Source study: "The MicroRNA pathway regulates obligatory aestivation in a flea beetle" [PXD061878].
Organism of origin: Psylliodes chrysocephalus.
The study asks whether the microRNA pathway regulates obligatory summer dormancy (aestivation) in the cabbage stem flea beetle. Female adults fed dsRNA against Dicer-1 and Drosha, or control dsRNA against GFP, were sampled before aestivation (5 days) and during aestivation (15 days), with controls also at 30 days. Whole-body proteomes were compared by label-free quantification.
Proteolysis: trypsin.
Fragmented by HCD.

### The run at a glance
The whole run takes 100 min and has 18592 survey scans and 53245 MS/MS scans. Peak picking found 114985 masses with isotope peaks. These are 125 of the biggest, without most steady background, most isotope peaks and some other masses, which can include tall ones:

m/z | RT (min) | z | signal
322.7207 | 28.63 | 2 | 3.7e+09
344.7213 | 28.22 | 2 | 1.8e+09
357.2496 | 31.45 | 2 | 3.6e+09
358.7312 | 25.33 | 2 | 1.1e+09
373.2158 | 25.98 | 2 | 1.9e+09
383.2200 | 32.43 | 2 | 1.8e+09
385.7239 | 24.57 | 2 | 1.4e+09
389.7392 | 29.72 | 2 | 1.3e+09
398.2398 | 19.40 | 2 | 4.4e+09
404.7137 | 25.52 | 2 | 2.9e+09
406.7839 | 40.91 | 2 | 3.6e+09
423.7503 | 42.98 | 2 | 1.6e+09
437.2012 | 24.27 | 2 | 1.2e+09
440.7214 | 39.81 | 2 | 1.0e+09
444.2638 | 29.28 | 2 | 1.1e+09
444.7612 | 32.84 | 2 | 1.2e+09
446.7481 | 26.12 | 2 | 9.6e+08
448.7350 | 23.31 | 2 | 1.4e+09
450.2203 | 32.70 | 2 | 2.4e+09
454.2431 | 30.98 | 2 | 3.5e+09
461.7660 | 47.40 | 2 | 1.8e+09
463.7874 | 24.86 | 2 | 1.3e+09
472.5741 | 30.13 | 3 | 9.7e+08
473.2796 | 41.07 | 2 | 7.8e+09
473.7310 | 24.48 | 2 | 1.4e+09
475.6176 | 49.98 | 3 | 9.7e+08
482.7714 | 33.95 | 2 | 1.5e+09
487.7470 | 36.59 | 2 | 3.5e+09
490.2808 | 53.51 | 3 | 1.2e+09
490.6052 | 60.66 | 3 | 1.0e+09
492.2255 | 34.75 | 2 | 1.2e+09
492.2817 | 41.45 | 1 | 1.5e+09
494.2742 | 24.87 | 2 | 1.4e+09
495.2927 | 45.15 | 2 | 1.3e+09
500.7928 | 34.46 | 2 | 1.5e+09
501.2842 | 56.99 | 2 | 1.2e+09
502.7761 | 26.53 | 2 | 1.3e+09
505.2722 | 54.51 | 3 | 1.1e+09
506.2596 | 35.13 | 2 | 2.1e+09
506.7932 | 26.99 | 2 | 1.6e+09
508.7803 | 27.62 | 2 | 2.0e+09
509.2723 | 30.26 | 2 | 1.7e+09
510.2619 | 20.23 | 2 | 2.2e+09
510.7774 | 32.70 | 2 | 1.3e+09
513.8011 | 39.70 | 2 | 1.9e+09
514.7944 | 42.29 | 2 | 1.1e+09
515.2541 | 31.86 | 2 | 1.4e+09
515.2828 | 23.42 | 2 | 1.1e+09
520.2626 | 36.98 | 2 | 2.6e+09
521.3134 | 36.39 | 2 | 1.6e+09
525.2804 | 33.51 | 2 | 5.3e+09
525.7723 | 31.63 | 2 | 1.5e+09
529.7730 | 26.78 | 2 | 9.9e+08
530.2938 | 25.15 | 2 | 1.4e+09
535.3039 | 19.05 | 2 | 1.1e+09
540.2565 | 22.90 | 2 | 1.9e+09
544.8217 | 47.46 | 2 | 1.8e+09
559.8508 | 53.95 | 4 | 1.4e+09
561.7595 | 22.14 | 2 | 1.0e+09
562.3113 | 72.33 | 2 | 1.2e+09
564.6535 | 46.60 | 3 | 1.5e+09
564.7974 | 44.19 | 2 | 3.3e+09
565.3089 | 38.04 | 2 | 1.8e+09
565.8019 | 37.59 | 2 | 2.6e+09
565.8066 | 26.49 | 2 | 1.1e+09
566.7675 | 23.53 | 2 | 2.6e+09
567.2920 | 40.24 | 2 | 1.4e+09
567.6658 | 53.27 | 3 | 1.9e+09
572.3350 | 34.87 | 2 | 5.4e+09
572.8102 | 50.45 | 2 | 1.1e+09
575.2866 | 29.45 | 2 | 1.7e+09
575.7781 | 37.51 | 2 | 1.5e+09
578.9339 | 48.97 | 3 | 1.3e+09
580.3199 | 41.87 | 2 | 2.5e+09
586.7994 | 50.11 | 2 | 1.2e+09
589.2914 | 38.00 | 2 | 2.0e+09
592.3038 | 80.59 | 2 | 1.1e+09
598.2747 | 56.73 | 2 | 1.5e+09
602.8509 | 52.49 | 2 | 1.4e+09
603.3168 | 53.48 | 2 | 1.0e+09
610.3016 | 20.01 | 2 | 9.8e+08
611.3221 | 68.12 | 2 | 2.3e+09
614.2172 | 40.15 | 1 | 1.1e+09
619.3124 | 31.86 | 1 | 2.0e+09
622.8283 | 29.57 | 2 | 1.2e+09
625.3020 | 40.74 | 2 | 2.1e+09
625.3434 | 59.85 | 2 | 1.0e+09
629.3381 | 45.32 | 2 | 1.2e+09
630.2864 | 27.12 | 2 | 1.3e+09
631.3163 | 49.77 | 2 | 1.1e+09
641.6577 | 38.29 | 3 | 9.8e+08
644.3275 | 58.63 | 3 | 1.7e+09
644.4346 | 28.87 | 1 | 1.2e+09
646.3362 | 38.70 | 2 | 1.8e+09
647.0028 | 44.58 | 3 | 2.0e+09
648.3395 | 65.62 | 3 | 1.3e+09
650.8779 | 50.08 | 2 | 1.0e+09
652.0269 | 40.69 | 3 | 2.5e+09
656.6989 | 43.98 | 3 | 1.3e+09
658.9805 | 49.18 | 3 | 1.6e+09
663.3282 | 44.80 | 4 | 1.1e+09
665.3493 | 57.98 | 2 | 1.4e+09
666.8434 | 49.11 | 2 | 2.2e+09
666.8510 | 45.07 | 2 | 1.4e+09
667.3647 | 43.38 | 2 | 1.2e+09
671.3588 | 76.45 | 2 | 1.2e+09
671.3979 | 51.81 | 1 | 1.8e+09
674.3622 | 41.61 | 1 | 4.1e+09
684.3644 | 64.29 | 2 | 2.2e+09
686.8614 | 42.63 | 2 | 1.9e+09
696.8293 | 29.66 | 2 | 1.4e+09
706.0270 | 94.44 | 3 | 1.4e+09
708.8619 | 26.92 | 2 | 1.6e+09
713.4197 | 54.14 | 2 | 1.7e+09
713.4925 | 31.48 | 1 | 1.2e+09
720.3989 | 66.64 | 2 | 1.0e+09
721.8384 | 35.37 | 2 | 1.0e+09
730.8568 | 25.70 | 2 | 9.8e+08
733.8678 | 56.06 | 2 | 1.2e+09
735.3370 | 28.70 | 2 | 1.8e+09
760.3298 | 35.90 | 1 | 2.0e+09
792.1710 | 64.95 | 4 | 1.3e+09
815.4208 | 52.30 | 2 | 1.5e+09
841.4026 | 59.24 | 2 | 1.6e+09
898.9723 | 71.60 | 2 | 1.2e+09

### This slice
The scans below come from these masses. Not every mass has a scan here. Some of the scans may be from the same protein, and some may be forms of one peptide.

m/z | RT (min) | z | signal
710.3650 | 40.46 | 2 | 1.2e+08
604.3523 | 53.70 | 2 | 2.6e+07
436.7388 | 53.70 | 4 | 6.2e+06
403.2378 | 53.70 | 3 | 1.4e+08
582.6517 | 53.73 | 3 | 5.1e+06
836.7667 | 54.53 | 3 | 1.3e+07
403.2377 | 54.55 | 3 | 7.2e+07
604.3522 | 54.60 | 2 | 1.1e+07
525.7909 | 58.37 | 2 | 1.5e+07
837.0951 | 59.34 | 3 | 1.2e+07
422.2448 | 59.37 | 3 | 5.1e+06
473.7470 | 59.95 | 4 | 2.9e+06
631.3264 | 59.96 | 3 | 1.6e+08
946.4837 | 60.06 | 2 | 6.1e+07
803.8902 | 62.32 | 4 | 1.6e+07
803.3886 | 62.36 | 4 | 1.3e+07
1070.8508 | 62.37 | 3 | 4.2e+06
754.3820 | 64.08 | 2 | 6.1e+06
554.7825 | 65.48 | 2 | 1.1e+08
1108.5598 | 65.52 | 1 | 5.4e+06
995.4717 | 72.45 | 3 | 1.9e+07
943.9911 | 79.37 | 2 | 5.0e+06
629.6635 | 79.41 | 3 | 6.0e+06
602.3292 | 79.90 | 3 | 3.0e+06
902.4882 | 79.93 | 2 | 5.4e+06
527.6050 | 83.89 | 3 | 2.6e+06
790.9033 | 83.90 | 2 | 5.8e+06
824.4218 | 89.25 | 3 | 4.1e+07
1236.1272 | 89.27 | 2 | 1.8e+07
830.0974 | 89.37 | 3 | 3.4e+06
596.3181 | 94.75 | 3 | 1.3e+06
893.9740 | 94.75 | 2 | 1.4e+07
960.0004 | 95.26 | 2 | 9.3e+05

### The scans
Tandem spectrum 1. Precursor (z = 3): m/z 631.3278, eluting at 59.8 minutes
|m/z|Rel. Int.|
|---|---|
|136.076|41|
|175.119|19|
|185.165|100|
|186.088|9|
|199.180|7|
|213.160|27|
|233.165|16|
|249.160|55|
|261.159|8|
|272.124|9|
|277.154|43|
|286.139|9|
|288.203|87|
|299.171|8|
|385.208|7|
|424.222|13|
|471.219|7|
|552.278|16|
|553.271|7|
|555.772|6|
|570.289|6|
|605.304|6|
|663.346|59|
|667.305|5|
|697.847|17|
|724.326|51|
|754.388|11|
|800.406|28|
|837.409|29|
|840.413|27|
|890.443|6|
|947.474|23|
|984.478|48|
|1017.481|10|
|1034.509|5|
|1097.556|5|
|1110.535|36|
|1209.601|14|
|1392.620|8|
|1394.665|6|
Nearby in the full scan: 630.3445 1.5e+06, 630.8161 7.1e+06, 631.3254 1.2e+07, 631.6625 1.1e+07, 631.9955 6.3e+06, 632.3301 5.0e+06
Marked peaks:
a2	185.165
y2	288.203
y5	663.346
imm(Y)	136.076
y8	1110.535
y6	800.406
y14^2	840.413
b2	213.160
y7	947.474
y1	175.119
y11^2	697.847
y9	1209.601
y12^2	754.388
int. GQ	186.088
int. VGD	272.124
int. GDL	286.139
int. LGQ	299.171
b4	385.208
y8^2	555.772
y9^2	605.304
Likeliest peptide: LVGDLGQVYFHPYDLR (prob. 99%)
Source protein: NADH dehydrogenase [ubiquinone] 1 alpha subcomplex subunit 9, mitochondrial (PSYICH_LOCUS11014, A0A9P0GI26)

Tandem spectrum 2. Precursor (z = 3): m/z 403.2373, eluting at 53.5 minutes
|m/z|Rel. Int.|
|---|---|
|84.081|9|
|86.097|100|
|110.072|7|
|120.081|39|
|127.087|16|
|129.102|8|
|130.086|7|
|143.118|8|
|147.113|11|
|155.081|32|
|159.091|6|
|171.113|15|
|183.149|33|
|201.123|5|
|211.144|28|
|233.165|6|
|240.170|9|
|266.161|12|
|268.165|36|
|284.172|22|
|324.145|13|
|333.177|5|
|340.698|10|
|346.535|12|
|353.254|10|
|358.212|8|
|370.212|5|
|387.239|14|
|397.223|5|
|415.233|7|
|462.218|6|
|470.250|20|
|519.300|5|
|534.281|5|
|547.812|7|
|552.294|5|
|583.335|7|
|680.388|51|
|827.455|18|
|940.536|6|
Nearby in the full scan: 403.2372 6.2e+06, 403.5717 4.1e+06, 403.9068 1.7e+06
Marked peaks:
imm(L/I)	86.097
y5	680.388
imm(F)	120.081
b3	268.165
int. PL-CO	183.149
int. GP	155.081
int. PL	211.144
y2	284.172
y3	470.250
y6	827.455
int. GP-CO	127.087
b2	171.113
int. WH	324.145
y2-H2O	266.161
y8^3	346.535
y1	147.113
y5^2	340.698
a3	240.170
imm(K-NH3)	84.081
a2	143.118
y1-H2O	129.102
int. PLF	358.212
int. GPLF	415.233
y9^2	547.812
y4	583.335
y1-NH3	130.086
imm(H)	110.072
y7	940.536
imm(W)	159.091
int. PLWH	534.281
int. PLW	397.223
y8^2	519.300
Likeliest peptide: IGPLFPLWHK (prob. 99%)
Source protein: NADH dehydrogenase [ubiquinone] 1 alpha subcomplex subunit 9, mitochondrial (PSYICH_LOCUS11014, A0A9P0GI26)

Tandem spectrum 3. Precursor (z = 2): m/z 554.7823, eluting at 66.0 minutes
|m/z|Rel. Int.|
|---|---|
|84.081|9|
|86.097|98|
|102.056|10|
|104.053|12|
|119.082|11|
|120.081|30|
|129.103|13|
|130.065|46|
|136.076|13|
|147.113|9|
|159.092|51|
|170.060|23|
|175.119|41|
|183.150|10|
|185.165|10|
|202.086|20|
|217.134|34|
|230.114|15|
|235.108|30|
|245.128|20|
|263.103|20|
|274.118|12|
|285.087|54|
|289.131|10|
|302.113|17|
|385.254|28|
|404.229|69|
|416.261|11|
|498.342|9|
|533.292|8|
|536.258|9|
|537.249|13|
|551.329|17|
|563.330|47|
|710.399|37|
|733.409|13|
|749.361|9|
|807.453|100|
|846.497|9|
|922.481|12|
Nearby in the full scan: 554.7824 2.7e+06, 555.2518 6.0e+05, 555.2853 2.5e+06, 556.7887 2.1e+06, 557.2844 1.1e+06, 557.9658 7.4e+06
Marked peaks:
y6	807.453
imm(L/I)	86.097
y6^2	404.229
imm(W)	159.092
y4	563.330
y1	175.119
y5	710.399
int. PF-CO	217.134
imm(F)	120.081
int. PF	245.128
b2	302.113
y7	922.481
a2	274.118
y3	416.261
Likeliest peptide: WDPFFQLR (prob. 99%)
Source protein: NADH dehydrogenase [ubiquinone] 1 alpha subcomplex subunit 9, mitochondrial (PSYICH_LOCUS11014, A0A9P0GI26)

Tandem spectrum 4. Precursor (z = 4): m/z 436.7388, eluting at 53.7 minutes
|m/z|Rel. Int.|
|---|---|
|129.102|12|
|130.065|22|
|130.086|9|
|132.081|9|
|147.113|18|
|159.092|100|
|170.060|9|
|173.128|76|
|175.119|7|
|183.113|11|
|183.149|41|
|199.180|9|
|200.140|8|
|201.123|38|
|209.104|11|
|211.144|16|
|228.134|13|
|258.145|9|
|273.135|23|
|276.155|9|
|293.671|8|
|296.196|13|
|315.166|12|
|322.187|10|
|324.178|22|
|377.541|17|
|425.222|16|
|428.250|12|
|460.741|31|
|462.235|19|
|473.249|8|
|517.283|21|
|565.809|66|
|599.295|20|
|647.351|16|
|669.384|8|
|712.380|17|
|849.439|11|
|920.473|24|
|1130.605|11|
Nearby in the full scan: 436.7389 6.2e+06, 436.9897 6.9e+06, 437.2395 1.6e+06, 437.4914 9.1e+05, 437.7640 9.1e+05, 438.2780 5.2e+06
Marked peaks:
imm(W)	159.092
a2	173.128
y9^2	565.809
int. PI-CO	183.149
b2	201.123
y7^2	460.741
y7	920.473
y8^2	517.283
y4	599.295
y3	462.235
y1	147.113
y9^3	377.541
y5	712.380
int. PI	211.144
y6^2	425.222
int. LN	228.134
b3-H2O	296.196
int. SLN	315.166
y1-H2O	129.102
b4	428.250
y9	1130.605
int. AH	209.104
y6	849.439
b2-H2O	183.113
int. IAH	322.187
y1-NH3	130.086
y2-H2O	258.145
y2	276.155
int. PIAHLH	669.384
int. LN-CO	200.140
Likeliest peptide: LSLNWPIAHLHWEK (prob. 99%)
Source protein: NADH dehydrogenase [ubiquinone] 1 alpha subcomplex subunit 9, mitochondrial (PSYICH_LOCUS11014, A0A9P0GI26)

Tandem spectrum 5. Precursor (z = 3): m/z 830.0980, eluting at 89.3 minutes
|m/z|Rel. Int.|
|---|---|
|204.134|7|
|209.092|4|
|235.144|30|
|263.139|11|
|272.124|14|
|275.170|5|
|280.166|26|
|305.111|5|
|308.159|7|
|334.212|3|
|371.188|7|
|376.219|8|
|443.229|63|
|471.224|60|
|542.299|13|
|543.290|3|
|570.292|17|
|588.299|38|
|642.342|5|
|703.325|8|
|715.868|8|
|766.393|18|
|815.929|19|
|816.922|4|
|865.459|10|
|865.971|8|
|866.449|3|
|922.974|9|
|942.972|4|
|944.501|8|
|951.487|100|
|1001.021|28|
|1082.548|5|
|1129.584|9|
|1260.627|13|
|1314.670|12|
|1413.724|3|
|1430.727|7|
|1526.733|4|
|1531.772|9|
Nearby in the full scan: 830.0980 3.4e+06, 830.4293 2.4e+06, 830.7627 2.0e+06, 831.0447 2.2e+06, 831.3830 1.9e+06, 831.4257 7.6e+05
Marked peaks:
y19^2	951.487
b4-NH3	471.224
y6	588.299
int. VY-CO	235.144
y20^2	1001.021
y16^2	815.929
y15^2	766.393
b5-NH3	570.292
int. VGD	272.124
y12	1260.627
int. VY	263.139
y17^2	865.459
y11	1129.584
y18^2	922.974
y15	1531.772
y4	376.219
y9	944.501
y7	703.325
y14^2	715.868
y14	1430.727
b3-NH3	308.159
y2	204.134
y21^2	1082.548
y3	275.170
y19-NH3^2	942.972
b2-NH3	209.092
Likeliest peptide: QPVYVGDVVTGIMNAIKDPDTAGK (prob. 99%)
Source protein: NADH dehydrogenase [ubiquinone] 1 alpha subcomplex subunit 9, mitochondrial (PSYICH_LOCUS11014, A0A9P0GI26)

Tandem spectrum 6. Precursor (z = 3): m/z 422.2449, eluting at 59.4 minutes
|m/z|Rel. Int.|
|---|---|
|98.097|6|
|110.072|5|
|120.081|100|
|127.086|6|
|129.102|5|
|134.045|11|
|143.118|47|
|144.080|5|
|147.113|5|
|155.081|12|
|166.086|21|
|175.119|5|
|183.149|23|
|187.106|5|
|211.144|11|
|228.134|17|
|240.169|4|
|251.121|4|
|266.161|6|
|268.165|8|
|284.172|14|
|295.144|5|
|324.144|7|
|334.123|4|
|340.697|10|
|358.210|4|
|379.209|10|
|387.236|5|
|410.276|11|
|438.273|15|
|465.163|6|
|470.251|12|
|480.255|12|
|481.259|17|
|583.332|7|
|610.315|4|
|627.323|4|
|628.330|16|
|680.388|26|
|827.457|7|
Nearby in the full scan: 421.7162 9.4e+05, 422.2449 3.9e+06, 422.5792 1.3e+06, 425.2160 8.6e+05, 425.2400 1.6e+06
Compared with scan 2, the neutral mass is about 57.02 Da heavier. Shared peaks include scan 2's y1, y2, y3, y4, y5, y5^2 and y6. Shifted by that mass: that scan's b2 to 228.134.
Marked peaks:
imm(F)	120.081
a1	143.118
y5	680.388
int. PL-CO	183.149
b2	228.134
b4	438.273
y2	284.172
y3	470.251
int. GP	155.081
a4	410.276
int. PL	211.144
y5^2	340.697
int. GPL	268.165
y6	827.457
int. WH	324.144
y4	583.332
int. GP-CO	127.086
y2-H2O	266.161
imm(H)	110.072
y1-H2O	129.102
y1	147.113
int. PLF	358.210
Likeliest peptide: (+57.02)-IGPLFPLWHK (prob. 70%)
Source protein: NADH dehydrogenase [ubiquinone] 1 alpha subcomplex subunit 9, mitochondrial (PSYICH_LOCUS11014, A0A9P0GI26), if the peptide is right

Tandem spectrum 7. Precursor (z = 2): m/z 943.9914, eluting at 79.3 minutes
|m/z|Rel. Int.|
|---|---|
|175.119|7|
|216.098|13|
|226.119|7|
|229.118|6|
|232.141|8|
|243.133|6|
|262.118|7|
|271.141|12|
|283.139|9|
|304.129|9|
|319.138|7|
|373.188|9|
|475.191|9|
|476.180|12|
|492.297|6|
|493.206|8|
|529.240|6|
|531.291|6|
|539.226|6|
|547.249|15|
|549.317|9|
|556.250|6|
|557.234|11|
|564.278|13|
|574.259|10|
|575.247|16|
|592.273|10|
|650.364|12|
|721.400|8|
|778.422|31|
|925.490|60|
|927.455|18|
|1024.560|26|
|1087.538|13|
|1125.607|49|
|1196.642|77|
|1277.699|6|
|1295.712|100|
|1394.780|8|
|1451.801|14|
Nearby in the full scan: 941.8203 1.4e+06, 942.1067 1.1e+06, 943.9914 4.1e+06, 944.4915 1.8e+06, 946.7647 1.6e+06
Marked peaks:
y13	1295.712
y12	1196.642
y9	925.490
y11	1125.607
y8	778.422
y10	1024.560
b6-NH3	575.247
y15	1451.801
a6	564.278
b5-NH3	476.180
int. NGV	271.141
y6	650.364
b6-H2O	574.259
b6	592.273
y5	549.317
b5-H2O	475.191
b3-H2O	304.129
y2	232.141
b5	493.206
y7	721.400
y14	1394.780
int. FN	262.118
y1	175.119
int. FNG	319.138
y13-H2O	1277.699
y4	492.297
Likeliest peptide: SSFNGVVATVFGATGFIGR (prob. 99%)
Source protein: NADH dehydrogenase [ubiquinone] 1 alpha subcomplex subunit 9, mitochondrial (PSYICH_LOCUS11014, A0A9P0GI26)

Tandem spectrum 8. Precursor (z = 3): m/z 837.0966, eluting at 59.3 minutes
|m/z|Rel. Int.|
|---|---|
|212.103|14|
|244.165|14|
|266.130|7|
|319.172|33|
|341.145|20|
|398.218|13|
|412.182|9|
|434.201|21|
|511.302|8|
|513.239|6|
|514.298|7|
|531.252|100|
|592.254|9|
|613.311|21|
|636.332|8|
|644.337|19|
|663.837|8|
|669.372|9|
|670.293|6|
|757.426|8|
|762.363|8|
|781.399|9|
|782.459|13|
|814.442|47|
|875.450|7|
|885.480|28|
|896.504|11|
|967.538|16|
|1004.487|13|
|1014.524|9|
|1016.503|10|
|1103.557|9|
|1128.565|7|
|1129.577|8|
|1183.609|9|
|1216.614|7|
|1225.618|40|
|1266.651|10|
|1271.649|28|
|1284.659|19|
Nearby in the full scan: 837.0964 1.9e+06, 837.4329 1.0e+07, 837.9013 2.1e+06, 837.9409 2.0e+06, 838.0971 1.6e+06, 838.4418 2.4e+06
Marked peaks:
y5	531.252
y8	814.442
y12	1225.618
y3	319.172
y9	885.480
y12^2	613.311
y4	434.201
int. PNE	341.145
y6	644.337
b12	1284.659
b9	967.538
int. PN	212.103
b7	782.459
b3	398.218
b8	896.504
b12-H2O	1266.651
b11	1183.609
y10	1014.524
int. PNEA	412.182
b6	669.372
y7	757.426
b4	511.302
y11 M+1	1129.577
y13^2	663.837
y11	1128.565
y5^2	266.130
y5-H2O	513.239
Likeliest peptide: FIHLSALNASETPNEAGLLPN(+0.98)GSR (prob. 99%)
Source protein: NADH dehydrogenase [ubiquinone] 1 alpha subcomplex subunit 9, mitochondrial (PSYICH_LOCUS11014, A0A9P0GI26)

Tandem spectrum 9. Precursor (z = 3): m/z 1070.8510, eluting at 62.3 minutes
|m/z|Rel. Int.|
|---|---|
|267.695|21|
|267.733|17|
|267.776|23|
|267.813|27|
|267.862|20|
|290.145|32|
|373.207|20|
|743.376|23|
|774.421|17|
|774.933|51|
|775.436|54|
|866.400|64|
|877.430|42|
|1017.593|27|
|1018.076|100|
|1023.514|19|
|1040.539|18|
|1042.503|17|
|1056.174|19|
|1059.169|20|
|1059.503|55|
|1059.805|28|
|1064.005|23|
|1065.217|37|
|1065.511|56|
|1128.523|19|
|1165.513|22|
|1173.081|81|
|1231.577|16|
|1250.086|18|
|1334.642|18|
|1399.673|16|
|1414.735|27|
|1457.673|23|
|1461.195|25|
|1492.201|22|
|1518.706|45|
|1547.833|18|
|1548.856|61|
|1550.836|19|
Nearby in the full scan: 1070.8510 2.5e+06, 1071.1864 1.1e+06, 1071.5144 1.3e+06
Marked peaks:
b21^2	1173.081
y7	866.400
b27^2	1518.706
y15^2	877.430
y2	290.145
b26^2	1461.195
b13	1457.673
y18^2	1064.005
y26^2	1492.201
y10	1165.513
b18^2	1023.514
y19^2	1128.523
y23^2	1334.642
b11	1231.577
Likeliest peptide: ARGEEAVLEEFPEATIFRPSDVYGQEDR (prob. 90%)
Source protein: NADH dehydrogenase [ubiquinone] 1 alpha subcomplex subunit 9, mitochondrial (PSYICH_LOCUS11014, A0A9P0GI26)

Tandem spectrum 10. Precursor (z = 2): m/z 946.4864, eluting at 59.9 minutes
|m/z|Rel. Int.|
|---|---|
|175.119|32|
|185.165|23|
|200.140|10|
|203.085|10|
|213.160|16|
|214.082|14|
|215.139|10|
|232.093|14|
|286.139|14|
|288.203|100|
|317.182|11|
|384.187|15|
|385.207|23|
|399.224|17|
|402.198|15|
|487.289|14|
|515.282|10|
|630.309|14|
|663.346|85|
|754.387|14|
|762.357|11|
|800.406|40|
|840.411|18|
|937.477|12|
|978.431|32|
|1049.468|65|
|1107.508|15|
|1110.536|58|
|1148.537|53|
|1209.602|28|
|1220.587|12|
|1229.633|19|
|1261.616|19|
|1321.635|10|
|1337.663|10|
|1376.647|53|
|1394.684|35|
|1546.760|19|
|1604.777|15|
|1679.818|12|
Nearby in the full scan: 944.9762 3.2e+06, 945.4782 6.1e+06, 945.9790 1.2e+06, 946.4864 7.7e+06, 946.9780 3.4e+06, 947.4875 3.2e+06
Same neutral mass as scan 1, in a different charge state and at about the same time. Recurring here: that scan's y1, y2, y5, y6, y8, y9, y12^2 and y14^2.
Marked peaks:
y2	288.203
y5	663.346
y8	1110.536
y6	800.406
y11	1394.684
y1	175.119
y9	1209.602
b4	385.207
a2	185.165
b11	1229.633
y14^2	840.411
b2	213.160
b14	1604.777
y12^2	754.387
int. GDL	286.139
y14	1679.818
p-H2O^2	937.477
y10	1337.663
Likeliest peptide: LVGDLGQVYFHPYDLR (prob. 99%)
Source protein: NADH dehydrogenase [ubiquinone] 1 alpha subcomplex subunit 9, mitochondrial (PSYICH_LOCUS11014, A0A9P0GI26)

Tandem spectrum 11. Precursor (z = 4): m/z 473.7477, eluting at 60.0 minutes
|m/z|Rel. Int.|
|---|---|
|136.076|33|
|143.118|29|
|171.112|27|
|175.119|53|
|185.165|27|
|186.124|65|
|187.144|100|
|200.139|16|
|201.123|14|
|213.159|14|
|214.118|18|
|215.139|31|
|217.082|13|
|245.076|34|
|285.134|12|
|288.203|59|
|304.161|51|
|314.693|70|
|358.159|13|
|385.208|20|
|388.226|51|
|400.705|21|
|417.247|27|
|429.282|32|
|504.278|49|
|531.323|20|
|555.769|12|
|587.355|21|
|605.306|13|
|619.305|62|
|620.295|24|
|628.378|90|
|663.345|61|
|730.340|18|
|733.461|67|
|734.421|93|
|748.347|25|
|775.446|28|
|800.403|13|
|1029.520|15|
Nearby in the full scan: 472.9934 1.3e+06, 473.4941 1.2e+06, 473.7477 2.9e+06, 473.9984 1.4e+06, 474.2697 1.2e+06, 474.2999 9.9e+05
The same neutral mass as scan 1, in a different charge state and at about the same time. Recurring here: scan 1's b2, b4, y1, y2, y5, y6, y8^2 and y9^2.
Marked peaks:
y5	663.345
y2	288.203
y1	175.119
imm(Y)	136.076
a2	185.165
y6^2	400.705
b4	385.208
b2	213.159
y6	800.403
y9^2	605.306
y8^2	555.769
Likeliest peptide: LVGDLGQVYFHPYDLR (prob. 99%)
Source protein: NADH dehydrogenase [ubiquinone] 1 alpha subcomplex subunit 9, mitochondrial (PSYICH_LOCUS11014, A0A9P0GI26)
Likely co-fragmented peptide: AKLEQTLDELEDSLER (4+), giving b2 200.139, y2 304.161, y3 417.247, y4 504.278, y5 619.305, y6 748.347

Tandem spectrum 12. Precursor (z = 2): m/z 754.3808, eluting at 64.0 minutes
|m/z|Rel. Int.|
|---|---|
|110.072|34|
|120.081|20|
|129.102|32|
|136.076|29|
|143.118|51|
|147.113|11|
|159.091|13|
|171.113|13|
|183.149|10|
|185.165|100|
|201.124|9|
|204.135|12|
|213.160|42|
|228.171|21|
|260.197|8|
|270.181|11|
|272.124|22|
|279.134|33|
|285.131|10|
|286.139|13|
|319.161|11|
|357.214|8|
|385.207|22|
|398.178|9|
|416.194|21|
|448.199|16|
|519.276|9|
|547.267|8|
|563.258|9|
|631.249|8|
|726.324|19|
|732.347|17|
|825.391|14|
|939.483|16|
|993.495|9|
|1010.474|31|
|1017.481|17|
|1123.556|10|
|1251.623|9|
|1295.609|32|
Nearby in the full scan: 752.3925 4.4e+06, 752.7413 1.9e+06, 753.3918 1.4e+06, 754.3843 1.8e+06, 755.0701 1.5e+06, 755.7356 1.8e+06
Relative to scan 10, the neutral mass is about 384.21 Da lighter. The peaks in common include that scan's b2 and b4. Moved by the same mass: scan 10's y5 to 279.134 (y2 here), y6 to 416.194 (y3 here), y8 to 726.324 (y5 here), y9 to 825.391 (y6 here), y11 to 1010.474 (y8 here).
Marked peaks:
a2	185.165
int. LG-CO	143.118
b2	213.160
imm(H)	110.072
y2	279.134
y11	1295.609
y8	1010.474
imm(Y)	136.076
b4	385.207
int. VGD	272.124
y3	416.194
imm(F)	120.081
y5	726.324
int. YFH	448.199
y6	825.391
int. LG	171.113
int. GDL	286.139
b3	270.181
y9	1123.556
y4	563.258
int. VYFH	547.267
a4	357.214
Likeliest peptide: LVGDLGQVYFHPY (prob. 99%)
Source protein: NADH dehydrogenase [ubiquinone] 1 alpha subcomplex subunit 9, mitochondrial (PSYICH_LOCUS11014, A0A9P0GI26)

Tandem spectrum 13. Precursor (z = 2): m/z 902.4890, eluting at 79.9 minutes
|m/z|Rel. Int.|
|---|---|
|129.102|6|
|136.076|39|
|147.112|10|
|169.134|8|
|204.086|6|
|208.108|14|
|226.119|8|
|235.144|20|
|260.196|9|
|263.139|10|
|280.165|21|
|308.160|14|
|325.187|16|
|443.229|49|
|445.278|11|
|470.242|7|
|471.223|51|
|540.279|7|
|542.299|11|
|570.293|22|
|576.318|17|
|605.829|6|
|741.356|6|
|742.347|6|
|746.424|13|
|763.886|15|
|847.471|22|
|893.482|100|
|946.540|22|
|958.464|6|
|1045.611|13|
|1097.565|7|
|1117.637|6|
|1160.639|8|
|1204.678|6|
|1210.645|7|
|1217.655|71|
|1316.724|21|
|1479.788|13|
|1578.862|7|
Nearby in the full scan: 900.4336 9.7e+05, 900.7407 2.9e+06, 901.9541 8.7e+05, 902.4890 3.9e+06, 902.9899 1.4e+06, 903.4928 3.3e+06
Against scan 5, this peptide measures about 684.31 Da lighter. Moved by the same mass: scan 5's y9 to 260.196 (y2 here), y11 to 445.278 (y4 here), y12 to 576.318 (y5 here), y14 to 746.424 (y7 here), y15 to 847.471 (y8 here).
Marked peaks:
p-H2O^2	893.482
y12	1217.655
b4-NH3	471.223
imm(Y)	136.076
b5-NH3	570.293
y9	946.540
y8	847.471
y13	1316.724
int. VY-CO	235.144
y5	576.318
b3	325.187
b2-H2O	208.108
b3-NH3	308.160
y10	1045.611
y7	746.424
y14	1479.788
y4	445.278
int. VY	263.139
y1	147.112
y2	260.196
y11	1160.639
b2	226.119
b11-H2O	1097.565
b12-H2O	1210.645
y15	1578.862
b4-H2O	470.242
y1-H2O	129.102
b7-H2O	741.356
b7-NH3	742.347
Likeliest peptide: QPVYVGDVVTGIMNAIK (prob. 99%)
Source protein: NADH dehydrogenase [ubiquinone] 1 alpha subcomplex subunit 9, mitochondrial (PSYICH_LOCUS11014, A0A9P0GI26)

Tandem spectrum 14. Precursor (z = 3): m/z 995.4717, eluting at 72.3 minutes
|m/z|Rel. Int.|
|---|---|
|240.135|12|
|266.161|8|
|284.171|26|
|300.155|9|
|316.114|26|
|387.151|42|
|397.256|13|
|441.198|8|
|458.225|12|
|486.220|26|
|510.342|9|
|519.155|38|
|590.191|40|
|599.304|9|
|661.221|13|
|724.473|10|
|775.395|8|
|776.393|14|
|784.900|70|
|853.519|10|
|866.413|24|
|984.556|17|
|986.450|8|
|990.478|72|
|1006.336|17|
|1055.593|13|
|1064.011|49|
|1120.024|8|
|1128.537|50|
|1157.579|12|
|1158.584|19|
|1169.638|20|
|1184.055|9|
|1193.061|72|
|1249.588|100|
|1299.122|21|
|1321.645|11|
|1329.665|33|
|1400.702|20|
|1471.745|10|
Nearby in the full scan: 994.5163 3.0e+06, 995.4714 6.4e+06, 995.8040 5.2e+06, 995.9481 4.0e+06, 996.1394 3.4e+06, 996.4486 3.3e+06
Marked peaks:
y21^2	1249.588
y20^2	1193.061
y17^2	990.478
y19^2	1128.537
y18^2	1064.011
b4	387.151
b3	316.114
b5	486.220
y22^2	1299.122
a5	458.225
y20-H2O^2	1184.055
b6	599.304
int. EAV	300.155
y19-NH3^2	1120.024
b9-H2O	986.450
Likeliest peptide: GEEAVLEEFPEATIFRPSDVYGQEDR at M+1 (prob. 90%)
Source protein: NADH dehydrogenase [ubiquinone] 1 alpha subcomplex subunit 9, mitochondrial (PSYICH_LOCUS11014, A0A9P0GI26)

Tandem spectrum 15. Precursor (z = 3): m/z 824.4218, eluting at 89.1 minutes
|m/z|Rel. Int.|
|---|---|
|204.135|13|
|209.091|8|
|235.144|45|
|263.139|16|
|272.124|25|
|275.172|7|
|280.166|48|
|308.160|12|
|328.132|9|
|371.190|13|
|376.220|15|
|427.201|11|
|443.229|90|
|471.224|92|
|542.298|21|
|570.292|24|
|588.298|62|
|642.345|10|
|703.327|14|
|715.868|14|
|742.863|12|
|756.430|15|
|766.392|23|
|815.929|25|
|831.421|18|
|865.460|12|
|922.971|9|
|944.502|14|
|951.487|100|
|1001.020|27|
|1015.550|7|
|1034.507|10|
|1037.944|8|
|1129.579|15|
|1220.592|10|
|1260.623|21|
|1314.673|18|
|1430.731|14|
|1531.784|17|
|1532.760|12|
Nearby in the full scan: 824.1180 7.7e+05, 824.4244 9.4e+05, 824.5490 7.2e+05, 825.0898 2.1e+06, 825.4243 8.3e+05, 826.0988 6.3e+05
Compared with scan 5, this peptide measures about 17.03 Da lighter. Shared peaks include that scan's y14^2, y15, y15^2, y16^2, y17^2, y18^2, y19^2 and y20^2.
Marked peaks:
y19^2	951.487
b4	471.224
a4	443.229
y6	588.298
a3	280.166
int. VY-CO	235.144
y20^2	1001.020
y16^2	815.929
int. VGD	272.124
b5	570.292
y15^2	766.392
a5	542.298
y12	1260.623
y8	831.421
y15	1531.784
int. VY	263.139
y4	376.220
y11	1129.579
y7	703.327
y14^2	715.868
y14	1430.731
y9	944.502
y2	204.135
int. VGDV	371.190
b3	308.160
y17^2	865.460
y18^2	922.971
b2	209.091
y3	275.172
y10	1015.550
Likeliest peptide: (-17.03)-QPVYVGDVVTGIMNAIKDPDTAGK (prob. 99%)
Source protein: NADH dehydrogenase [ubiquinone] 1 alpha subcomplex subunit 9, mitochondrial (PSYICH_LOCUS11014, A0A9P0GI26)

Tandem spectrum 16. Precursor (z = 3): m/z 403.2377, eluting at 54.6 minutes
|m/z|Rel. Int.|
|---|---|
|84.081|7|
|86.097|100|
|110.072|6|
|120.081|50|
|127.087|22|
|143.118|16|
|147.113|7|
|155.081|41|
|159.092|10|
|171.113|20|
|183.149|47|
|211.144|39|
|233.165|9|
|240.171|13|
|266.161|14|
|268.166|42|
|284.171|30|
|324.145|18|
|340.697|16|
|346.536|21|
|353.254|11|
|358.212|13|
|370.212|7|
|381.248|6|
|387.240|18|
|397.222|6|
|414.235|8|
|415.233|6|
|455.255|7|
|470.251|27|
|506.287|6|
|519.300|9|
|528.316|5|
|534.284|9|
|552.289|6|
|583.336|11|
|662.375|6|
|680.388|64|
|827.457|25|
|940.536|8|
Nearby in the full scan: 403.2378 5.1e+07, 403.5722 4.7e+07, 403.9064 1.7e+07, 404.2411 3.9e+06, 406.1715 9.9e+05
The same precursor as scan 2. The peaks in common include scan 2's y3, y4, y5, y5^2, y6, y7, y8^2 and y8^3.
Marked peaks:
imm(L/I)	86.097
y5	680.388
imm(F)	120.081
int. PL-CO	183.149
b3	268.166
int. GP	155.081
int. PL	211.144
y2	284.171
y3	470.251
y6	827.457
int. GP-CO	127.087
y8^3	346.536
b2	171.113
int. WH	324.145
y5^2	340.697
a2	143.118
y2-H2O	266.161
int. PLF	358.212
a3	240.171
a4	353.254
y4	583.336
imm(W)	159.092
int. PLWH	534.284
y8^2	519.300
y7	940.536
y6^2	414.235
imm(K-NH3)	84.081
y1	147.113
int. PLW	397.222
int. GPLF	415.233
b4	381.248
imm(H)	110.072
b5	528.316
Likeliest peptide: IGPLFPLWHK (prob. 99%)
Source protein: NADH dehydrogenase [ubiquinone] 1 alpha subcomplex subunit 9, mitochondrial (PSYICH_LOCUS11014, A0A9P0GI26)

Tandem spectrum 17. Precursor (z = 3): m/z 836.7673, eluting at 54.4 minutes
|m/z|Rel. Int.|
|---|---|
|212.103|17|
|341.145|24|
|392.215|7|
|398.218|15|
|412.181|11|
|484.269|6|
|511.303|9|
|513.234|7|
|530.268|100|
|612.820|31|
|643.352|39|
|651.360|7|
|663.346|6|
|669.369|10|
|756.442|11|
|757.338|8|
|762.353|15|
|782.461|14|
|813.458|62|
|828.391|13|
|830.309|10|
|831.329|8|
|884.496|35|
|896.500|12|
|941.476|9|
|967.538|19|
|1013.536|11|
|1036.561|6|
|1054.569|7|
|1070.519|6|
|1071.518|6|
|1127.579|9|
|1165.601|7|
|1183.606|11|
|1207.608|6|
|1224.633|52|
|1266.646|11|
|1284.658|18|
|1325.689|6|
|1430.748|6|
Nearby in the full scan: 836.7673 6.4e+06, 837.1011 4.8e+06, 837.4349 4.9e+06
Compared with scan 8, this peptide measures about 0.99 Da lighter. Recurring here: that scan's b3, b4, b6, b7, b8, b9, b11 and b12. Shifted by that mass: that scan's y5 to 530.268, y6 to 643.352, y7 to 756.442, y8 to 813.458, y9 to 884.496.
Marked peaks:
y5	530.268
y8	813.458
y12	1224.633
y6	643.352
y9	884.496
y12^2	612.820
int. PNE	341.145
b9	967.538
b12	1284.658
int. PN	212.103
b3	398.218
b7	782.461
b8	896.500
y10	1013.536
b12-H2O	1266.646
b11	1183.606
y7	756.442
int. PNEA	412.181
b6	669.369
y11	1127.579
b4	511.303
b11-H2O	1165.601
b6-H2O	651.360
b10	1054.569
y13^2	663.346
b10-H2O	1036.561
y13	1325.689
b9^2	484.269
y12-NH3	1207.608
Likeliest peptide: FIHLSALNASETPNEAGLLPNGSR (prob. 99%)
Source protein: NADH dehydrogenase [ubiquinone] 1 alpha subcomplex subunit 9, mitochondrial (PSYICH_LOCUS11014, A0A9P0GI26)

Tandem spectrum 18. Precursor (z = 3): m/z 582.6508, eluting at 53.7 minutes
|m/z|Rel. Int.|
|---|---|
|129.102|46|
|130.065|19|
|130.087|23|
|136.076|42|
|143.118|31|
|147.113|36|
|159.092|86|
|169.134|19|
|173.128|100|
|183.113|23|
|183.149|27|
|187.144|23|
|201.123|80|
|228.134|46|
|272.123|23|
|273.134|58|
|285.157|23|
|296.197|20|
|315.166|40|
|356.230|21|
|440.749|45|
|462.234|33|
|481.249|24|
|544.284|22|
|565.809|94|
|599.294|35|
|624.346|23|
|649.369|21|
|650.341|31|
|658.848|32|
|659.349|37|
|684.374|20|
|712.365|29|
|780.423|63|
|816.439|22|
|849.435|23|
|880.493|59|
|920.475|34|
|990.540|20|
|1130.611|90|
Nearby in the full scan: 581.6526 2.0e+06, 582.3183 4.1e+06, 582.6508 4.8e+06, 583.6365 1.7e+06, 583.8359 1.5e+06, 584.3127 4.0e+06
Marked peaks:
a2	173.128
y9^2	565.809
y9	1130.611
imm(W)	159.092
b2	201.123
y1-H2O	129.102
int. LN	228.134
int. SLN	315.166
y10^2 M+1	659.349
y1	147.113
y4	599.294
y7	920.475
y3	462.234
y10^2	658.848
y10-NH3^2	650.341
y6	849.435
b2-H2O	183.113
y1-NH3	130.087
y13^3	544.284
b3-H2O	296.197
Likeliest peptide: LSLNWPIAHLHWEK at M+2 (prob. 99%)
Source protein: NADH dehydrogenase [ubiquinone] 1 alpha subcomplex subunit 9, mitochondrial (PSYICH_LOCUS11014, A0A9P0GI26)

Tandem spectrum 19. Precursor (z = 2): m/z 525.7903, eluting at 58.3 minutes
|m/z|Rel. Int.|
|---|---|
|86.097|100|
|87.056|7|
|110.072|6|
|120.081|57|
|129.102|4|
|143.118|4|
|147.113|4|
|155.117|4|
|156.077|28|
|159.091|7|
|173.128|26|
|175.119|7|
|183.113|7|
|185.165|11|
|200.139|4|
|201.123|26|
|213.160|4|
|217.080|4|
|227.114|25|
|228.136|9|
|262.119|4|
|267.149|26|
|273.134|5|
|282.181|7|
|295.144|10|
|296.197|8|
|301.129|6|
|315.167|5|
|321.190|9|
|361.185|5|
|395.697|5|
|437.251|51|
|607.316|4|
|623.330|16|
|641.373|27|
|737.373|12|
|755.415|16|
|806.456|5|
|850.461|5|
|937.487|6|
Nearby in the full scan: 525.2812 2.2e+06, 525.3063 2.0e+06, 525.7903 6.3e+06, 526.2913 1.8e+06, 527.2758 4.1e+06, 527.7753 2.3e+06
Relative to scan 4, this peptide measures about 693.36 Da lighter. Shared peaks include scan 4's b2. Moved by the same mass: that scan's y6 to 156.077 (y1 here), y7 to 227.114 (y2 here), y9 to 437.251 (y4 here).
Marked peaks:
imm(L/I)	86.097
y4	437.251
y1	156.077
b2	201.123
a2	173.128
y2	227.114
y5	623.330
y6	737.373
int. LN	228.136
b3-H2O	296.197
b2-H2O	183.113
int. PIA	282.181
imm(W)	159.091
imm(N)	87.056
imm(H)	110.072
y8	937.487
int. NW	301.129
y7	850.461
int. SLN	315.167
int. NW-CO	273.134
b7-H2O	806.456
int. LN-CO	200.139
Likeliest peptide: LSLNWPIAH (prob. 99%)
Source protein: NADH dehydrogenase [ubiquinone] 1 alpha subcomplex subunit 9, mitochondrial (PSYICH_LOCUS11014, A0A9P0GI26)

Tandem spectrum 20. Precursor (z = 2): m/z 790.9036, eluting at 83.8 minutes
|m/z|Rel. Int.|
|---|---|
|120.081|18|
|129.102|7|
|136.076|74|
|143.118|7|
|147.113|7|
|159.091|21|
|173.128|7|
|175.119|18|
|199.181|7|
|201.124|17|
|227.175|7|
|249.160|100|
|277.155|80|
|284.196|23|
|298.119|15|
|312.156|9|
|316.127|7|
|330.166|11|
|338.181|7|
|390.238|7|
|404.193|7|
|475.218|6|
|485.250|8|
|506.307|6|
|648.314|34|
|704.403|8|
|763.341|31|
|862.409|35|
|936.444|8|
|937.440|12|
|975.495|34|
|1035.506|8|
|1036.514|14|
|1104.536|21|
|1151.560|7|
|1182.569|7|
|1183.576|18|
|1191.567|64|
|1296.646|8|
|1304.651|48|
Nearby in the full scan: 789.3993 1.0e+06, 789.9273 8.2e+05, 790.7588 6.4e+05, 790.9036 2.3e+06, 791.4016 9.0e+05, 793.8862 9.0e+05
Marked peaks:
a2	249.160
b2	277.155
imm(Y)	136.076
y9	1191.567
y10	1304.651
y6	862.409
y4	648.314
y7	975.495
y5	763.341
y8	1104.536
y1	175.119
imm(F)	120.081
int. LS	201.124
int. LSE	330.166
int. LSE-H2O	312.156
y3	485.250
int. LL	227.175
int. LS-CO	173.128
y2	338.181
b3	390.238
int. LL-CO	199.181
Likeliest peptide: YLLSELVDYFYR (prob. 99%)
Source protein: NADH dehydrogenase [ubiquinone] 1 alpha subcomplex subunit 9, mitochondrial (PSYICH_LOCUS11014, A0A9P0GI26)

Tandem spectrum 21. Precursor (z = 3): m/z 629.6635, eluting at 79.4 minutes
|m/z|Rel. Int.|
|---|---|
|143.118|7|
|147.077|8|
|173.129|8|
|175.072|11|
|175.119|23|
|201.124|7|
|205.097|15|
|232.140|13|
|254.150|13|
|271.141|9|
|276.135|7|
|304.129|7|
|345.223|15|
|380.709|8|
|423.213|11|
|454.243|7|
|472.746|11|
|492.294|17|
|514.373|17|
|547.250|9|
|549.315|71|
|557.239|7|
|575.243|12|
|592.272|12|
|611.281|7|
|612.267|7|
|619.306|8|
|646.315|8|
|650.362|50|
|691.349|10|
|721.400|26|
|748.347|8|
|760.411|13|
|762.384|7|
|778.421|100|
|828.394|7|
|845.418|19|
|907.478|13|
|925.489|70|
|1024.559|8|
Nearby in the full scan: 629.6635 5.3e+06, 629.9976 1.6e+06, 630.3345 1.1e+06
Same neutral mass as scan 7, at another charge and at about the same time. Shared peaks include that scan's y2, y4, y5, y6, y7, y8, y9 and y10.
Marked peaks:
y8	778.421
y5	549.315
y9	925.489
y6	650.362
y7	721.400
y1	175.119
b9-H2O	845.418
y4	492.294
y3	345.223
int. FG	205.097
y9-H2O	907.478
y8-H2O	760.411
y2	232.140
b6	592.272
b6-NH3	575.243
b2	175.072
int. NGV	271.141
a2	147.077
int. TV-CO	173.129
y10	1024.559
y8-H2O^2	380.709
b8	762.384
int. TV	201.124
y9-H2O^2	454.243
int. FGA	276.135
b3-H2O	304.129
Likeliest peptide: SSFNGVVATVFGATGFIGR (prob. 99%)
Source protein: NADH dehydrogenase [ubiquinone] 1 alpha subcomplex subunit 9, mitochondrial (PSYICH_LOCUS11014, A0A9P0GI26)

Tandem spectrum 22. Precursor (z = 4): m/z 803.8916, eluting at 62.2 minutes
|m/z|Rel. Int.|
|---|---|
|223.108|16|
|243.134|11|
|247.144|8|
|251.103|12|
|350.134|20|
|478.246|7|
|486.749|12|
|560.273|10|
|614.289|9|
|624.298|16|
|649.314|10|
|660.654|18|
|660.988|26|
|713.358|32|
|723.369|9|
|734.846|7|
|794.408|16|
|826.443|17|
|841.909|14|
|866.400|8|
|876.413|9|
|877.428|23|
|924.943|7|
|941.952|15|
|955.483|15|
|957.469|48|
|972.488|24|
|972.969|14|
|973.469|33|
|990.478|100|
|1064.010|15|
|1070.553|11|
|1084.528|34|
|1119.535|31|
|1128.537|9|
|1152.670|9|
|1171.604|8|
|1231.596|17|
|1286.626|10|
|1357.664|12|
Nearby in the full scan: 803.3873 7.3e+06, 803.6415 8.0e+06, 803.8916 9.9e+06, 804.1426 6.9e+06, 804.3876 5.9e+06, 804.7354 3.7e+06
Marked peaks:
y17^2	990.478
b10	1084.528
b7	713.358
y19-H2O^2	1119.535
y17^3 M+1	660.988
y15^2	877.428
y17^3	660.654
b8	826.443
b11	1231.596
y16^2	941.952
y18^2	1064.010
b9	955.483
y14^2	841.909
int. LE	243.134
b6	614.289
y19^2	1128.537
y7	866.400
b9^2	478.246
y12^2	734.846
Likeliest peptide: ARGEEAVLEEFPEATIFRPSDVYGQEDR at M+2 (prob. 90%)
Source protein: NADH dehydrogenase [ubiquinone] 1 alpha subcomplex subunit 9, mitochondrial (PSYICH_LOCUS11014, A0A9P0GI26)

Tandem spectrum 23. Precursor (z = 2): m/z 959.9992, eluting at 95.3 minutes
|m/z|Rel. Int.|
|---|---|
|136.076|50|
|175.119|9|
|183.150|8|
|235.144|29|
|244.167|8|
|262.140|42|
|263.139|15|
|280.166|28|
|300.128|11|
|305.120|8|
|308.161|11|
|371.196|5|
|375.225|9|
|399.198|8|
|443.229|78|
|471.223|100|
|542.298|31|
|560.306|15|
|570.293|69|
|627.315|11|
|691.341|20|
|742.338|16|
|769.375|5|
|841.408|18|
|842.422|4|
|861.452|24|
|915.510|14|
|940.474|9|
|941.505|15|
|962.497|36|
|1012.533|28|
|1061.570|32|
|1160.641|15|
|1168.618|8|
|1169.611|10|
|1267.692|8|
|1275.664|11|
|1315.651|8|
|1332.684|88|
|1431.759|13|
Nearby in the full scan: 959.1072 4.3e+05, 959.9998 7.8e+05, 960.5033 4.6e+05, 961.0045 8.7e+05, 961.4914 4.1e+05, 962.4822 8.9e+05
Against scan 13, this peptide measures about 115.02 Da heavier. Moved by the same mass: that scan's y1 to 262.140 (y2 here), y2 to 375.225 (y3 here), y4 to 560.306 (y5 here), y5 to 691.341 (y6 here), y7 to 861.452 (y8 here).
Marked peaks:
b4-NH3	471.223
y13	1332.684
b5-NH3	570.293
imm(Y)	136.076
y2	262.140
y9	962.497
y10	1061.570
y5-H2O	542.298
int. VY-CO	235.144
y8	861.452
y6	691.341
b8-NH3	841.408
b7-NH3	742.338
y5	560.306
int. VY	263.139
y11	1160.641
y14	1431.759
b6-NH3	627.315
b3-NH3	308.161
y12	1275.664
y3	375.225
b9-NH3	940.474
y13-NH3	1315.651
int. VGDV	371.196
Likeliest peptide: QPVYVGDVVTGIMNAIKD (prob. 99%)
Source protein: NADH dehydrogenase [ubiquinone] 1 alpha subcomplex subunit 9, mitochondrial (PSYICH_LOCUS11014, A0A9P0GI26)

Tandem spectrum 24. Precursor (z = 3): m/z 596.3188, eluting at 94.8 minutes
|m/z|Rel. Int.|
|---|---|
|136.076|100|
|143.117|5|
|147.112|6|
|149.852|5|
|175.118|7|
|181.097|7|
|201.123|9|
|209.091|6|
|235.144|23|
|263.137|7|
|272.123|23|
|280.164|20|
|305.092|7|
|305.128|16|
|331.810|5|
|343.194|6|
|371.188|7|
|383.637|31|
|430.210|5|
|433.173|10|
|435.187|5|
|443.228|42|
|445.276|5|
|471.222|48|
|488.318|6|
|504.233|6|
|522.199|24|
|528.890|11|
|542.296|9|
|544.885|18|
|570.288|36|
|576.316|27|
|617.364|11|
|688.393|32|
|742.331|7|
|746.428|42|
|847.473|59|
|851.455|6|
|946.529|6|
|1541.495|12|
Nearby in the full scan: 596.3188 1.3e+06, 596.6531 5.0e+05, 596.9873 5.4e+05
Compared with scan 13, the neutral mass is about 17.03 Da lighter. The peaks in common include that scan's y1, y4, y5, y7, y8 and y9. Moved by the same mass: scan 13's b2 to 209.091.
Marked peaks:
imm(Y)	136.076
y8	847.473
b4	471.222
y7	746.428
a4	443.228
b5	570.288
y5	576.316
int. VY-CO	235.144
int. VGD	272.123
a3	280.164
int. VT	201.123
a5	542.296
int. VY	263.137
a2	181.097
b7	742.331
y9	946.529
b2	209.091
y1	147.112
int. IMNA	430.210
y4	445.276
int. YVGD	435.187
Likeliest peptide: (-17.03)-QPVYVGDVVTGIMNAIK (prob. 99%)
Source protein: NADH dehydrogenase [ubiquinone] 1 alpha subcomplex subunit 9, mitochondrial (PSYICH_LOCUS11014, A0A9P0GI26)

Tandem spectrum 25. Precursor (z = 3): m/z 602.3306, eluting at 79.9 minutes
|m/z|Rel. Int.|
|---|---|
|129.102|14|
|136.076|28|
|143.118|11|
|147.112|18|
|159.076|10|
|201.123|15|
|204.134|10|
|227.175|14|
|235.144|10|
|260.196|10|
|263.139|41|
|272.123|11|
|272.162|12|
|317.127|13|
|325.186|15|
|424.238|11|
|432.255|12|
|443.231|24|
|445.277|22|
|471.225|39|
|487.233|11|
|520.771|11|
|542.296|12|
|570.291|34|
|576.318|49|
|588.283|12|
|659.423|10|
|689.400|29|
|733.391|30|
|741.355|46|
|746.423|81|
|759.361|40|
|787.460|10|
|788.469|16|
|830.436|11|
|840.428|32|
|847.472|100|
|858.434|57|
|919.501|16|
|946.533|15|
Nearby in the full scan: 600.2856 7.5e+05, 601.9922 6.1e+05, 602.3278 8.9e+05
Marked peaks:
y8	847.472
y7	746.423
b8	858.434
y5	576.318
b7-H2O	741.355
int. VY	263.139
b7	759.361
b4-NH3	471.225
b5-NH3	570.291
b8-H2O	840.428
y6	689.400
imm(Y)	136.076
y4	445.277
y1	147.112
int. VT	201.123
b3	325.186
y9	946.533
y1-H2O	129.102
int. MNA	317.127
int. TGI	272.162
y8^2	424.238
int. VGD	272.123
y8-NH3	830.436
y2	260.196
int. TG	159.076
int. VY-CO	235.144
Likeliest peptide: QPVYVGDVVTGIMNAIK at M+1 (prob. 99%)
Source protein: NADH dehydrogenase [ubiquinone] 1 alpha subcomplex subunit 9, mitochondrial (PSYICH_LOCUS11014, A0A9P0GI26)

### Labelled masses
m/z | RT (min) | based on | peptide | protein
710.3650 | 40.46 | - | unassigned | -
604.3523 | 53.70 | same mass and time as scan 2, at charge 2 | IGPLFPLWHK | NADH dehydrogenase [ubiquinone] 1 alpha subcomplex subunit 9, mitochondrial (A0A9P0GI26)
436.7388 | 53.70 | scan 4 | LSLNWPIAHLHWEK | NADH dehydrogenase [ubiquinone] 1 alpha subcomplex subunit 9, mitochondrial (A0A9P0GI26)
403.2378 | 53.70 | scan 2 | IGPLFPLWHK | NADH dehydrogenase [ubiquinone] 1 alpha subcomplex subunit 9, mitochondrial (A0A9P0GI26)
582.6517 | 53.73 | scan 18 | LSLNWPIAHLHWEK at M+2 | NADH dehydrogenase [ubiquinone] 1 alpha subcomplex subunit 9, mitochondrial (A0A9P0GI26)
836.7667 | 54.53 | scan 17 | FIHLSALNASETPNEAGLLPNGSR | NADH dehydrogenase [ubiquinone] 1 alpha subcomplex subunit 9, mitochondrial (A0A9P0GI26)
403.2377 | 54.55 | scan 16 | IGPLFPLWHK | NADH dehydrogenase [ubiquinone] 1 alpha subcomplex subunit 9, mitochondrial (A0A9P0GI26)
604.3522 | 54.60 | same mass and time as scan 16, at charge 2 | IGPLFPLWHK | NADH dehydrogenase [ubiquinone] 1 alpha subcomplex subunit 9, mitochondrial (A0A9P0GI26)
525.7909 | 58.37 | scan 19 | LSLNWPIAH | NADH dehydrogenase [ubiquinone] 1 alpha subcomplex subunit 9, mitochondrial (A0A9P0GI26)
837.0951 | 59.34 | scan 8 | FIHLSALNASETPNEAGLLPN(+0.98)GSR | NADH dehydrogenase [ubiquinone] 1 alpha subcomplex subunit 9, mitochondrial (A0A9P0GI26)
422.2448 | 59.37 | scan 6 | (+57.02)-IGPLFPLWHK (uncertain) | NADH dehydrogenase [ubiquinone] 1 alpha subcomplex subunit 9, mitochondrial (A0A9P0GI26), if the peptide is right
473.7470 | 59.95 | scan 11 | LVGDLGQVYFHPYDLR | NADH dehydrogenase [ubiquinone] 1 alpha subcomplex subunit 9, mitochondrial (A0A9P0GI26)
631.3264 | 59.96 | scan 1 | LVGDLGQVYFHPYDLR | NADH dehydrogenase [ubiquinone] 1 alpha subcomplex subunit 9, mitochondrial (A0A9P0GI26)
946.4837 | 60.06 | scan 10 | LVGDLGQVYFHPYDLR | NADH dehydrogenase [ubiquinone] 1 alpha subcomplex subunit 9, mitochondrial (A0A9P0GI26)
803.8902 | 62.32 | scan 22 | ARGEEAVLEEFPEATIFRPSDVYGQEDR at M+2 | NADH dehydrogenase [ubiquinone] 1 alpha subcomplex subunit 9, mitochondrial (A0A9P0GI26)
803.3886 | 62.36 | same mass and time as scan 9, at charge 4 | ARGEEAVLEEFPEATIFRPSDVYGQEDR | NADH dehydrogenase [ubiquinone] 1 alpha subcomplex subunit 9, mitochondrial (A0A9P0GI26)
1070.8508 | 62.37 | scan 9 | ARGEEAVLEEFPEATIFRPSDVYGQEDR | NADH dehydrogenase [ubiquinone] 1 alpha subcomplex subunit 9, mitochondrial (A0A9P0GI26)
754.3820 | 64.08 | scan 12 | LVGDLGQVYFHPY | NADH dehydrogenase [ubiquinone] 1 alpha subcomplex subunit 9, mitochondrial (A0A9P0GI26)
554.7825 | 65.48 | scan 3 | WDPFFQLR | NADH dehydrogenase [ubiquinone] 1 alpha subcomplex subunit 9, mitochondrial (A0A9P0GI26)
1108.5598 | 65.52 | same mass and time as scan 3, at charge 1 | WDPFFQLR | NADH dehydrogenase [ubiquinone] 1 alpha subcomplex subunit 9, mitochondrial (A0A9P0GI26)
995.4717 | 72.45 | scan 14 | GEEAVLEEFPEATIFRPSDVYGQEDR at M+1 | NADH dehydrogenase [ubiquinone] 1 alpha subcomplex subunit 9, mitochondrial (A0A9P0GI26)
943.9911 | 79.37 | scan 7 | SSFNGVVATVFGATGFIGR | NADH dehydrogenase [ubiquinone] 1 alpha subcomplex subunit 9, mitochondrial (A0A9P0GI26)
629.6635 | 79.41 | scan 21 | SSFNGVVATVFGATGFIGR | NADH dehydrogenase [ubiquinone] 1 alpha subcomplex subunit 9, mitochondrial (A0A9P0GI26)
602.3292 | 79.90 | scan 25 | QPVYVGDVVTGIMNAIK at M+1 | NADH dehydrogenase [ubiquinone] 1 alpha subcomplex subunit 9, mitochondrial (A0A9P0GI26)
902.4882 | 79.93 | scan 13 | QPVYVGDVVTGIMNAIK | NADH dehydrogenase [ubiquinone] 1 alpha subcomplex subunit 9, mitochondrial (A0A9P0GI26)
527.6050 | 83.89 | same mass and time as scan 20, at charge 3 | YLLSELVDYFYR | NADH dehydrogenase [ubiquinone] 1 alpha subcomplex subunit 9, mitochondrial (A0A9P0GI26)
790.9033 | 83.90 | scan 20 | YLLSELVDYFYR | NADH dehydrogenase [ubiquinone] 1 alpha subcomplex subunit 9, mitochondrial (A0A9P0GI26)
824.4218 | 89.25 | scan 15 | (-17.03)-QPVYVGDVVTGIMNAIKDPDTAGK | NADH dehydrogenase [ubiquinone] 1 alpha subcomplex subunit 9, mitochondrial (A0A9P0GI26)
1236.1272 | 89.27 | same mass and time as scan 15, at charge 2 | (-17.03)-QPVYVGDVVTGIMNAIKDPDTAGK | NADH dehydrogenase [ubiquinone] 1 alpha subcomplex subunit 9, mitochondrial (A0A9P0GI26)
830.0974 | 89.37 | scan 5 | QPVYVGDVVTGIMNAIKDPDTAGK | NADH dehydrogenase [ubiquinone] 1 alpha subcomplex subunit 9, mitochondrial (A0A9P0GI26)
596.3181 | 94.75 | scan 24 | (-17.03)-QPVYVGDVVTGIMNAIK | NADH dehydrogenase [ubiquinone] 1 alpha subcomplex subunit 9, mitochondrial (A0A9P0GI26)
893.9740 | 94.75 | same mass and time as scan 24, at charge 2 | (-17.03)-QPVYVGDVVTGIMNAIK | NADH dehydrogenase [ubiquinone] 1 alpha subcomplex subunit 9, mitochondrial (A0A9P0GI26)
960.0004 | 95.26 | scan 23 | QPVYVGDVVTGIMNAIKD | NADH dehydrogenase [ubiquinone] 1 alpha subcomplex subunit 9, mitochondrial (A0A9P0GI26)

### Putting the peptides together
- Scans 1, 2, 3, 4, 5, 7, 8, 9, 10, 11, 12, 13, 14, 15, 16, 17, 18, 19, 20, 21, 22, 23, 24 and 25: 14 peptides of NADH dehydrogenase [ubiquinone] 1 alpha subcomplex subunit 9, mitochondrial (PSYICH_LOCUS11014, A0A9P0GI26). These scans cover residues 49-67, 96-111, 164-187, 193-220, 232-241, 248-271, 281-292, 309-316 and 323-336 of its 399 residues. Scan 6 may belong here too.